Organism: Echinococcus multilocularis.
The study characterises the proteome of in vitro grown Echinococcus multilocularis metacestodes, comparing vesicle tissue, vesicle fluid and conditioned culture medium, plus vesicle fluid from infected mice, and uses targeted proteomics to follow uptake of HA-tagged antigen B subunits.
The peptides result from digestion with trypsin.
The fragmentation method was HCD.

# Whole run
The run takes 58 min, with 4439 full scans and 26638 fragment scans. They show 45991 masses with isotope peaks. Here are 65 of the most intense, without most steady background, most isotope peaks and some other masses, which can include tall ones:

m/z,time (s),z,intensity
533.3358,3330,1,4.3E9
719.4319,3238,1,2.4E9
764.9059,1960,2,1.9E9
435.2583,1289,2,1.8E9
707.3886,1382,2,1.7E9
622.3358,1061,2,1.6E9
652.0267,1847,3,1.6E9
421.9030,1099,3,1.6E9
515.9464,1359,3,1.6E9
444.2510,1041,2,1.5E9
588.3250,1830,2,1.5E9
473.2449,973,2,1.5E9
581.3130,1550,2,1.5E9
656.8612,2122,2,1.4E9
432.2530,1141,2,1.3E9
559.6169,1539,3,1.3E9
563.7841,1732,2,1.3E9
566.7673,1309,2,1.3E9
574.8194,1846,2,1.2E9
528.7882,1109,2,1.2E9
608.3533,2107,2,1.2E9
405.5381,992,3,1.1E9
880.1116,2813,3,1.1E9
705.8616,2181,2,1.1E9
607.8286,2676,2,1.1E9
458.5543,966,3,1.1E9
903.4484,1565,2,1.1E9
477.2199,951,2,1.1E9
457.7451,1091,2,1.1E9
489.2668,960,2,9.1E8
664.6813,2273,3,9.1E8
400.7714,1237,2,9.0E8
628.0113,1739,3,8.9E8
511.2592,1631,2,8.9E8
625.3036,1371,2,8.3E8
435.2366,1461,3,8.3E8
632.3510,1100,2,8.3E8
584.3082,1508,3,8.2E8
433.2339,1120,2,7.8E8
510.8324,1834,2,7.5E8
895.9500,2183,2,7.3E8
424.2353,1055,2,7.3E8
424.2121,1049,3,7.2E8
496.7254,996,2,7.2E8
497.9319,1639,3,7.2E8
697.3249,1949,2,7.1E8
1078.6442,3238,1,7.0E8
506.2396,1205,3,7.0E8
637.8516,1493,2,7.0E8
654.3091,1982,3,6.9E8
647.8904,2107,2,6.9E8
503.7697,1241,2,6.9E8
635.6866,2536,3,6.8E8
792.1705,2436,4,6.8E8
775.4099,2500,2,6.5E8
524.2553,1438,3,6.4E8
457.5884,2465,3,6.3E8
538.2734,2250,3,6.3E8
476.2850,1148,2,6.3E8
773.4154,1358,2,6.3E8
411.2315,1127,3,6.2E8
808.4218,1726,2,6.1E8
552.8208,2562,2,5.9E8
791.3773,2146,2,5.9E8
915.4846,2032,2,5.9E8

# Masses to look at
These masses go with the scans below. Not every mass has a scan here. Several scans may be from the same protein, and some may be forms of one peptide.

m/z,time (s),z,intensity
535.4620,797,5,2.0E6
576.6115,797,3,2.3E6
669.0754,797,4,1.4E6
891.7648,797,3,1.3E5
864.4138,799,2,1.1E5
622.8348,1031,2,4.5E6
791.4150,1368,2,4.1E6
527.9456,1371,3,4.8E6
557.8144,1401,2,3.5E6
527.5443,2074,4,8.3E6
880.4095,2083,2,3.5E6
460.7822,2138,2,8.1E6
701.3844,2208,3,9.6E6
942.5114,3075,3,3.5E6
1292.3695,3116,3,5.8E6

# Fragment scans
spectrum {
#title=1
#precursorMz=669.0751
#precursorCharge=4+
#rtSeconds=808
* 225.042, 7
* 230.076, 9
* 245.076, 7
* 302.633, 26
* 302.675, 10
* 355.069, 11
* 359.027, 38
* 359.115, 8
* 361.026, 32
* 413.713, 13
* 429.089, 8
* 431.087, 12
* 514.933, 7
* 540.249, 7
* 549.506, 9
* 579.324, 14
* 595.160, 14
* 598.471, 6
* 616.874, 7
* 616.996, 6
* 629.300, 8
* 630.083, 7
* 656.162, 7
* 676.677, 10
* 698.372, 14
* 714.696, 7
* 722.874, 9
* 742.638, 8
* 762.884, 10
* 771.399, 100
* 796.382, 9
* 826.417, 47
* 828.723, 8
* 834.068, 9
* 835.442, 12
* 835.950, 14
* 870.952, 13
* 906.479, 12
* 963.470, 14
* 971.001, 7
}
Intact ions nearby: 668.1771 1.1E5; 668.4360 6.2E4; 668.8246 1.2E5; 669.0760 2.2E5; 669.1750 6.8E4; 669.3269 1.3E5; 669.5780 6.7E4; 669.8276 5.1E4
Top candidate: ATNDENSEAAKPPQQKHPTNNQPR with an M+1 precursor, probability 85%
Peak identities: y13^2 = 771.40 | y7 = 826.42 | internal PPQQK = 579.32 | y14^2 13C = 835.95 | y8 = 963.47 | y7^2 = 413.71 | y15^2 = 870.95 | y16^2 = 906.48 | y14^2 = 835.44 | y18^3 = 676.68 | y13-NH3^2 = 762.88 | y22^3 = 834.07 | internal ND = 230.08 | y12^2 = 722.87 | y19^3 = 714.70 | internal DE = 245.08 | y17^2 = 971.00

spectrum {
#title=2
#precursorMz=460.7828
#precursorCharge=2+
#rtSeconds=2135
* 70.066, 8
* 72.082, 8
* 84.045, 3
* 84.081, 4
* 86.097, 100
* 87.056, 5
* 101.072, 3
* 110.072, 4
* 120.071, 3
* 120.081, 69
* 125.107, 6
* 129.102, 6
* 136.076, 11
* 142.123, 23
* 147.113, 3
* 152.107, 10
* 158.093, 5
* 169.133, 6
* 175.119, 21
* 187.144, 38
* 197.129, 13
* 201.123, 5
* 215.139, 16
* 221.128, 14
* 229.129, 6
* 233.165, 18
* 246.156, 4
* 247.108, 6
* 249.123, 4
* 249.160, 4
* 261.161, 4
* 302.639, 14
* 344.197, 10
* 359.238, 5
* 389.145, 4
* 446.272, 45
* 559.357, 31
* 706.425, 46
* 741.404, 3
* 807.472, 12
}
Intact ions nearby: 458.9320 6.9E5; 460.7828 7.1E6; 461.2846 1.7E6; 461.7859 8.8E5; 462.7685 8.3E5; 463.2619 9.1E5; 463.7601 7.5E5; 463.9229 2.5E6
Top candidate: LTFLSLAR, probability 99%
Peak identities: imm. L/I = 86.10 | imm. F = 120.08 | y6 = 706.43 | y4 = 446.27 | a2 = 187.14 | y5 = 559.36 | y1 = 175.12 | internal FL-CO = 233.17 | b2 = 215.14 | internal TF-CO = 221.13 | b2-H2O = 197.13 | y7 = 807.47 | b3-H2O = 344.20 | y2-NH3 = 229.13 | y3 = 359.24 | internal LS = 201.12 | y1-NH3 = 158.09 | internal FL = 261.16 | internal TF = 249.12 | y2 = 246.16

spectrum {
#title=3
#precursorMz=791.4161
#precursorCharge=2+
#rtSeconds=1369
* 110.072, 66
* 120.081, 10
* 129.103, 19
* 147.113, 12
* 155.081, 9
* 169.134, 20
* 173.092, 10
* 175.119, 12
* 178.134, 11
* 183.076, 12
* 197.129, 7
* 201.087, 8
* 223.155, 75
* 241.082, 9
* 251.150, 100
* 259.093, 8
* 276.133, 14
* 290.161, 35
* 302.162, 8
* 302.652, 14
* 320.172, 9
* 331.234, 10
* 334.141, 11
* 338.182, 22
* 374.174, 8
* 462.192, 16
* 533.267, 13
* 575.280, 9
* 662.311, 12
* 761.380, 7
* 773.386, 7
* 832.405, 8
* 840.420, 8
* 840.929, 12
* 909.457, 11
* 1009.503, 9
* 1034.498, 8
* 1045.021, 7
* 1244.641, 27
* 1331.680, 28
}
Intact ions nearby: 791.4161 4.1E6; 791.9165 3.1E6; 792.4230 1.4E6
Top candidate: HLSPLTTAVEANSNK, probability 99%
Peak identities: b2 = 251.15 | a2 = 223.16 | imm. H = 110.07 | y13 = 1331.68 | y12 = 1244.64 | b3 = 338.18 | y1-H2O = 129.10 | y5 = 533.27 | y1 = 147.11 | internal EA-H2O = 183.08 | y6 = 662.31 | internal TA = 173.09 | internal TA-H2O = 155.08 | b3-H2O = 320.17 | internal EA = 201.09 | y7 = 761.38

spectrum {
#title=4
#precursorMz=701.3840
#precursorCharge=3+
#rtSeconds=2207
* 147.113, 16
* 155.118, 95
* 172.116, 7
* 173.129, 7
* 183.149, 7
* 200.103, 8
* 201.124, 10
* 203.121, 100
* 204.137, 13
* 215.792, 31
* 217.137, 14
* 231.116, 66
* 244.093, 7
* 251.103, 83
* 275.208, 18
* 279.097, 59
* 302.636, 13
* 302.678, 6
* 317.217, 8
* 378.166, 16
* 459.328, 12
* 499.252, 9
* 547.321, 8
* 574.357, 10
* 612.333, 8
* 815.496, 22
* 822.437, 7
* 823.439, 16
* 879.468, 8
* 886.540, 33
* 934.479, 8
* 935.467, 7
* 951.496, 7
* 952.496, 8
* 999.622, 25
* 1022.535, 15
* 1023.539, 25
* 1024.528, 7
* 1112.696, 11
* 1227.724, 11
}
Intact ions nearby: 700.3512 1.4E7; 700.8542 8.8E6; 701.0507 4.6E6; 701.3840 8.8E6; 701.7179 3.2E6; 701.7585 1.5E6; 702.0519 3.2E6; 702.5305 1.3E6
Top candidate: VMLSGGSNQDLLAIQDAIKK with an M+1 precursor, probability 99%
Peak identities: a2 = 203.12 | b2 = 231.12 | y8 = 886.54 | y9 = 999.62 | y7 = 815.50 | y2 = 275.21 | y1 = 147.11 | y4 = 459.33 | y11 = 1227.72 | y10 = 1112.70 | y5 = 574.36 | y17^2 = 879.47

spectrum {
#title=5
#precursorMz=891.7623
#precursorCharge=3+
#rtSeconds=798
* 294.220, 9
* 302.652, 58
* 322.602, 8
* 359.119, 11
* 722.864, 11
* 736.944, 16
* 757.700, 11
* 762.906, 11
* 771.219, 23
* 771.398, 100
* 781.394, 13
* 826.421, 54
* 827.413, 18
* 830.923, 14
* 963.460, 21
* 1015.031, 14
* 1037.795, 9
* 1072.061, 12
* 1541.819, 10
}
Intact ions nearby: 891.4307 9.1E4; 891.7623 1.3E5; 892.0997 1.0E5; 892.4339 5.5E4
Top candidate: ATNDENSEAAKPPQQKHPTNNQPR with an M+1 precursor, probability 35%; or ATN[+0.9840]DENSEAAKPPQQKHPTNNQPR, probability 10%; or ATNDEN[+0.9840]SEAAKPPQQKHPTNNQPR, probability 10%
Peak identities (best match): y13^2 = 771.40 | y7 = 826.42 | y8 = 963.46 | y12^2 = 722.86 | internal NDE = 359.12 | y13 = 1541.82

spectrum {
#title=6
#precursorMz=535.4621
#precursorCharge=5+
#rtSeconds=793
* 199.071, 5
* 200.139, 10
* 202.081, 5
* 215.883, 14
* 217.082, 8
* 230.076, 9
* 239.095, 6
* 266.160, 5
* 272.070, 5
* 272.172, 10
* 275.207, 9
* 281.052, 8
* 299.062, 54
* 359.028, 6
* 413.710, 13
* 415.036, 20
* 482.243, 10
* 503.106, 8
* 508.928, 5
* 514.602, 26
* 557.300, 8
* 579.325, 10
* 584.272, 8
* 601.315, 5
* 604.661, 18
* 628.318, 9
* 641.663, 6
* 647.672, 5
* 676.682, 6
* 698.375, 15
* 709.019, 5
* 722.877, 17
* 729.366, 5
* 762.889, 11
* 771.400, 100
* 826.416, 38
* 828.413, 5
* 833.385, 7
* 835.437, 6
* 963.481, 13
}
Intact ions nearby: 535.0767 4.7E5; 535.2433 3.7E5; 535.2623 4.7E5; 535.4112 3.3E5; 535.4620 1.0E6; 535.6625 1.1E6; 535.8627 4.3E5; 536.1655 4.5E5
Top candidate: ATNDENSEAAKPPQQKHPTNNQPR with an M+1 precursor, probability 95%
Peak identities: y13^2 = 771.40 | y7 = 826.42 | y13^3 = 514.60 | y16^3 = 604.66 | y12^2 = 722.88 | y7^2 = 413.71 | y8 = 963.48 | y13-NH3^2 = 762.89 | internal AK = 200.14 | internal PPQQK = 579.33 | y2 = 272.17 | y8^2 = 482.24 | internal ND = 230.08 | y5 = 628.32 | internal SE = 217.08 | y14^3 = 557.30 | b23^3 = 833.39 | y18^3 = 676.68 | y14^2 = 835.44 | y6 = 729.37 | internal NS = 202.08 | y17^3 = 647.67 | internal SE-H2O = 199.07 | internal KH = 266.16 | y10-H2O^2 = 601.32

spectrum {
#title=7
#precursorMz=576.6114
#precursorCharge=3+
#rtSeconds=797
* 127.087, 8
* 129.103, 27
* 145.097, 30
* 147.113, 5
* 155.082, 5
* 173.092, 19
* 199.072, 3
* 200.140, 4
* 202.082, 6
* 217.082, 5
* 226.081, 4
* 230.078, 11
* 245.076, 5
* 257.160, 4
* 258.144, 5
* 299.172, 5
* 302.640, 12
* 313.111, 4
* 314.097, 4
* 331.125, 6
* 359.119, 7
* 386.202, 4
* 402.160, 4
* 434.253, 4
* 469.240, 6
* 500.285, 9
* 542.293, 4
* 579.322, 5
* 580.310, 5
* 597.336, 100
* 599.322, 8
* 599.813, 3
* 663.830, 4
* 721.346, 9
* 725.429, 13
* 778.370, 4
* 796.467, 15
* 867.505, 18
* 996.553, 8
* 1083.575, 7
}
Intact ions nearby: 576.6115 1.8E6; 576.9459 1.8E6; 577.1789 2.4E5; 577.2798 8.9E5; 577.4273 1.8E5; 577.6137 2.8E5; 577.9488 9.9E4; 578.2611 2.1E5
Top candidate: ATNDENSEAAKPPQQK, probability 99%
Peak identities: y5 = 597.34 | a2 = 145.10 | y1-H2O = 129.10 | b2 = 173.09 | y8 = 867.51 | y7 = 796.47 | y6 = 725.43 | internal ND = 230.08 | y13^2 = 721.35 | y4 = 500.29 | y9 = 996.55 | y10 = 1083.58 | internal NDE = 359.12 | internal TND = 331.13 | internal NS = 202.08 | y5^2 = 299.17 | internal DE = 245.08 | internal SE = 217.08 | y5-NH3 = 580.31 | b2-H2O = 155.08 | y2-NH3 = 258.14 | y1 = 147.11 | internal AK = 200.14 | y14^2 = 778.37 | b4 = 402.16 | y12^2 = 663.83 | y2-H2O = 257.16 | y8^2 = 434.25 | y10^2 = 542.29 | y3-NH3 = 386.20 | internal SE-H2O = 199.07

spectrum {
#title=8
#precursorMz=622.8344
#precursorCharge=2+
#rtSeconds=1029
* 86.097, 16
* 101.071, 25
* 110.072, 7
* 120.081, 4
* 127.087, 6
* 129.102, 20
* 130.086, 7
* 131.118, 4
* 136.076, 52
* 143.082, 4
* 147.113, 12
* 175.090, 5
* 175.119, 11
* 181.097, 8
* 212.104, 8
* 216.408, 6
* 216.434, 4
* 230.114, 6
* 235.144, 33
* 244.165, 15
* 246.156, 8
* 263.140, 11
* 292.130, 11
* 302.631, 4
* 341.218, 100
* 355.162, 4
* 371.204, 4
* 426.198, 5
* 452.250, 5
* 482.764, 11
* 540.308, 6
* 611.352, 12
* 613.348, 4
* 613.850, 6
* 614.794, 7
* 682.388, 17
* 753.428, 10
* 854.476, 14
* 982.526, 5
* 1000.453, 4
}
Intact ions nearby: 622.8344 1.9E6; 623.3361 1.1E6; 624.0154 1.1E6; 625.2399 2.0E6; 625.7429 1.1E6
Top candidate: VYQTAAAAQPPK, probability 99%
Peak identities: y3 = 341.22 | imm. Y = 136.08 | a2 = 235.14 | imm. Q = 101.07 | y1-H2O = 129.10 | y7 = 682.39 | y2 = 244.17 | y9 = 854.48 | y1 = 147.11 | y6 = 611.35 | internal YQ = 292.13 | b2 = 263.14 | y10-H2O^2 = 482.76 | y8 = 753.43 | internal QT-H2O = 212.10 | y1-NH3 = 130.09 | y5 = 540.31 | internal QT = 230.11 | y10 = 982.53 | y4-NH3 = 452.25 | internal AA = 143.08

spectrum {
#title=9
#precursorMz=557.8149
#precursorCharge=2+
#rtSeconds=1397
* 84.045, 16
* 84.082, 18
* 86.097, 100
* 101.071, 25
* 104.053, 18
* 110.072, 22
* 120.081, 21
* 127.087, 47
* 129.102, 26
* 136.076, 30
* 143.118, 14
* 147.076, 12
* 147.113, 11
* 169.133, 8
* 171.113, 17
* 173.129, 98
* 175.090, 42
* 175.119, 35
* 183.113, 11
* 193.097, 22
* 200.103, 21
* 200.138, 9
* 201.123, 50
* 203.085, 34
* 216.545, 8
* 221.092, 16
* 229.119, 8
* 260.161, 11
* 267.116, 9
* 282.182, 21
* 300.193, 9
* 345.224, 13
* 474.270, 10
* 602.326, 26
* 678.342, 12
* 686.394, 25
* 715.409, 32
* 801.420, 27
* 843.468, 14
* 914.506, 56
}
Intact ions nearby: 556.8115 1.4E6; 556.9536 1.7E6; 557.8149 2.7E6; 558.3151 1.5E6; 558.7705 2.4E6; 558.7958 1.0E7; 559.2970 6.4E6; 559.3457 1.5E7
Top candidate: TVIDQGNLVR, probability 90%
Peak identities: imm. L/I = 86.10 | a2 = 173.13 | y8 = 914.51 | b2 = 201.12 | y1 = 175.12 | y7 = 801.42 | y6 = 686.39 | imm. Q = 101.07 | imm. Q-NH3 = 84.05 | b2-H2O = 183.11 | internal ID = 229.12
Likely interfering peptide: AMAQIQEGLR [z=2] - b2 = 203.09 | y3 = 345.22 | y4 = 474.27 | y5 = 602.33 | y6 = 715.41 | y7 = 843.47

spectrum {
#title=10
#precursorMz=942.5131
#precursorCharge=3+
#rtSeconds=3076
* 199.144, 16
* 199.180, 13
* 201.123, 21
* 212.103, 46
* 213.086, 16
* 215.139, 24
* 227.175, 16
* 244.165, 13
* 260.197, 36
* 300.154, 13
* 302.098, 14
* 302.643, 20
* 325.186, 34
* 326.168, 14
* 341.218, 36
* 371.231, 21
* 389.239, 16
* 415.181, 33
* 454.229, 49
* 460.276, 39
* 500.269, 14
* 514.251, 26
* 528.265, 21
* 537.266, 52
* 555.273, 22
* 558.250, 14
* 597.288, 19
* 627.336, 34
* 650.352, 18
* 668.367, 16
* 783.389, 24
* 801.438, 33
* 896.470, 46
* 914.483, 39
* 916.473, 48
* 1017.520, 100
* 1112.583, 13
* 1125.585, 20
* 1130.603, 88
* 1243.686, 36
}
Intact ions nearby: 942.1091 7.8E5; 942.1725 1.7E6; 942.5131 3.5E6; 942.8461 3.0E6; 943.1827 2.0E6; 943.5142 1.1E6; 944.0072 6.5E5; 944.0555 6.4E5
Top candidate: IGEDLVSSIPNLETLILTDNNIAELK with an M+1 precursor, probability 99%
Peak identities: y9 = 1017.52 | y10 = 1130.60 | internal PNLE = 454.23 | y8 = 916.47 | b9-H2O = 896.47 | internal PN = 212.10 | y4 = 460.28 | b9 = 914.48 | y2 = 260.20 | y11 = 1243.69 | internal IPN = 325.19 | b6 = 627.34 | b4 = 415.18 | y7 = 801.44 | b8-H2O = 783.39 | internal TL = 215.14 | internal PNLET = 555.27 | b5 = 528.27 | internal SI = 201.12 | y3-H2O = 371.23 | b11 = 1125.59 | internal LI = 227.18 | y3 = 389.24 | a5 = 500.27 | internal GED = 302.10 | y10-H2O = 1112.58 | internal LI-CO = 199.18 | b3 = 300.15

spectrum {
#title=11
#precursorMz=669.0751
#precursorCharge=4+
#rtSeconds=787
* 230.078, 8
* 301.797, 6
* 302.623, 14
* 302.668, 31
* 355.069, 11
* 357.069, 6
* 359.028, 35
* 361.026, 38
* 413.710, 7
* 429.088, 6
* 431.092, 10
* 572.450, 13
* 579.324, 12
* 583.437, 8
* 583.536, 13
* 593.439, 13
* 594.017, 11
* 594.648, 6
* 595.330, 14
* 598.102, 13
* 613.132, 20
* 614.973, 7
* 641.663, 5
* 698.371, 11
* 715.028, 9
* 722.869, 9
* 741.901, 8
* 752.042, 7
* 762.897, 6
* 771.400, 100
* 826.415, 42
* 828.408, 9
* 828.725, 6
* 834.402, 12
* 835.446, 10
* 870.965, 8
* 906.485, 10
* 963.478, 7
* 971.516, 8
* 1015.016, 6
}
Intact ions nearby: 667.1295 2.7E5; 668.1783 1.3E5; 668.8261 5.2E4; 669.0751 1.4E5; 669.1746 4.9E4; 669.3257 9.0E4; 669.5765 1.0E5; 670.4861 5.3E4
Top candidate: ATNDENSEAAKPPQQKHPTNNQPR with an M+1 precursor, probability 85%
Peak identities: y13^2 = 771.40 | y7 = 826.42 | internal PPQQK = 579.32 | y14^2 = 835.45 | y16^2 = 906.49 | y12^2 = 722.87 | y15^2 = 870.97 | y8 = 963.48 | y7^2 = 413.71

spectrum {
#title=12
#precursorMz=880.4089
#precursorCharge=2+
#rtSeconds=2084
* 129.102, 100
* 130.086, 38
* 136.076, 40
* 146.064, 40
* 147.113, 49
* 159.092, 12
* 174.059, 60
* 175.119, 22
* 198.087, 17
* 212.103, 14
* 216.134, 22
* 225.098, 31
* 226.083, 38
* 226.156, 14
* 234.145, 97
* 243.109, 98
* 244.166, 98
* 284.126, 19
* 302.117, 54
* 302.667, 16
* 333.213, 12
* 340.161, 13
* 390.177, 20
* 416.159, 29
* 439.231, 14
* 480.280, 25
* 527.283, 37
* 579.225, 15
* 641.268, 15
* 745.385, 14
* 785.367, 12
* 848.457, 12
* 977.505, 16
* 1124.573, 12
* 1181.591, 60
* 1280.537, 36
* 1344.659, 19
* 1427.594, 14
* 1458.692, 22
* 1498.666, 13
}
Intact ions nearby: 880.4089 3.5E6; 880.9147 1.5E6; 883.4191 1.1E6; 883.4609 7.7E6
Top candidate: [+42.0106]-MQNYGFERPDFVSK, probability 99%
Peak identities: y1-H2O = 129.10 | internal QN = 243.11 | y2 = 234.15 | y10 = 1181.59 | b1 = 174.06 | b2 = 302.12 | y1 = 147.11 | imm. Y = 136.08 | a1 = 146.06 | y1-NH3 = 130.09 | b10 = 1280.54 | b3 = 416.16 | y4 = 480.28 | y2-H2O = 216.13 | y12 = 1458.69 | y11 = 1344.66 | y8 = 977.51 | b4 = 579.23 | b11 = 1427.59 | y3 = 333.21 | y9 = 1124.57 | y7 = 848.46 | y13-NH3^2 = 785.37

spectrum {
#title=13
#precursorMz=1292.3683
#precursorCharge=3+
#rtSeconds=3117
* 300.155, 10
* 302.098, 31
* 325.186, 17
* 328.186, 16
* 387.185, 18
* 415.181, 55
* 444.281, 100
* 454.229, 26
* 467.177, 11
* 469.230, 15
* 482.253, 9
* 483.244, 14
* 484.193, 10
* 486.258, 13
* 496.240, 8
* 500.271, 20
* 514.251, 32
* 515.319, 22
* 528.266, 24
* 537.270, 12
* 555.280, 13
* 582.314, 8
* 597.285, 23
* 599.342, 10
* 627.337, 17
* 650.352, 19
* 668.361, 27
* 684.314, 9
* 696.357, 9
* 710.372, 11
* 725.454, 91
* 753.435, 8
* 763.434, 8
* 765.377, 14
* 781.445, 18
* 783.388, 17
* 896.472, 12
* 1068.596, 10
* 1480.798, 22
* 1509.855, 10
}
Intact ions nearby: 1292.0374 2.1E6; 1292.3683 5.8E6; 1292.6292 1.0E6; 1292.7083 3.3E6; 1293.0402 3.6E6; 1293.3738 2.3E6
Top candidate: IGEDLVSSIPNLETLILTDNNIAELKDLDPLAPLSK with an M+1 precursor, probability 80%
Peak identities: y4 = 444.28 | y7 = 725.45 | b4 = 415.18 | internal GED = 302.10 | internal PNLETL = 668.36 | internal PNLE = 454.23 | b5 = 528.27 | y5 = 515.32 | y27^2 = 1480.80 | a5 = 500.27 | a4 = 387.19 | b6 = 627.34 | internal IPN = 325.19 | b8-H2O = 783.39 | internal DLV = 328.19 | internal PNLET = 555.28 | internal ELKD = 486.26 | b9-H2O = 896.47 | y10 = 1068.60 | y14 = 1509.86 | b3 = 300.16 | a6 = 599.34 | b7-H2O = 696.36

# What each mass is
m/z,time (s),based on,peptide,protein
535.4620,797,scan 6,ATNDENSEAAKPPQQKHPTNNQPR with an M+1 precursor,U2 small nuclear ribonucleoprotein A (A0A068XWA0)
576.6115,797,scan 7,ATNDENSEAAKPPQQK,U2 small nuclear ribonucleoprotein A (A0A068XWA0)
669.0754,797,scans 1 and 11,ATNDENSEAAKPPQQKHPTNNQPR with an M+1 precursor,U2 small nuclear ribonucleoprotein A (A0A068XWA0)
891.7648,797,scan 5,ATNDENSEAAKPPQQKHPTNNQPR with an M+1 precursor (only a guess),"U2 small nuclear ribonucleoprotein A (A0A068XWA0), if the peptide is right"
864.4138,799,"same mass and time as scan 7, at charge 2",ATNDENSEAAKPPQQK,U2 small nuclear ribonucleoprotein A (A0A068XWA0)
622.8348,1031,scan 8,VYQTAAAAQPPK,Growth hormone regulated TBC protein 1 A (A0A068XUJ8)
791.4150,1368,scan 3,HLSPLTTAVEANSNK,U2 small nuclear ribonucleoprotein A (A0A068XWA0)
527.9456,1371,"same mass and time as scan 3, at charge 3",HLSPLTTAVEANSNK,U2 small nuclear ribonucleoprotein A (A0A068XWA0)
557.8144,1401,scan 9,TVIDQGNLVR,Growth hormone regulated TBC protein 1 A (A0A068XUJ8)
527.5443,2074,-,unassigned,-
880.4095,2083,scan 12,[+42.0106]-MQNYGFERPDFVSK,Growth hormone regulated TBC protein 1 A (A0A068XUJ8)
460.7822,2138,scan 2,LTFLSLAR,U2 small nuclear ribonucleoprotein A (A0A068XWA0)
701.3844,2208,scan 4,VMLSGGSNQDLLAIQDAIKK with an M+1 precursor,U2 small nuclear ribonucleoprotein A (A0A068XWA0)
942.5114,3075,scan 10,IGEDLVSSIPNLETLILTDNNIAELK with an M+1 precursor,U2 small nuclear ribonucleoprotein A (A0A068XWA0)
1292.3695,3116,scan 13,IGEDLVSSIPNLETLILTDNNIAELKDLDPLAPLSK with an M+1 precursor (uncertain),"U2 small nuclear ribonucleoprotein A (A0A068XWA0), if the peptide is right"

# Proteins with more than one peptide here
- Scans 1, 2, 3, 4, 6, 7, 10 and 11: 6 peptides of U2 small nuclear ribonucleoprotein A (EmuJ_000378600, A0A068XWA0). These scans cover residues 79-104, 115-122, 164-178, 197-220 and 234-253 of its 285 residues. Scans 5 and 13 may belong here too.
- Scans 8, 9 and 12: 3 peptides of Growth hormone regulated TBC protein 1 A (EmuJ_001184100, A0A068XUJ8). These scans cover residues 1-14, 37-46 and 83-94 of its 398 residues.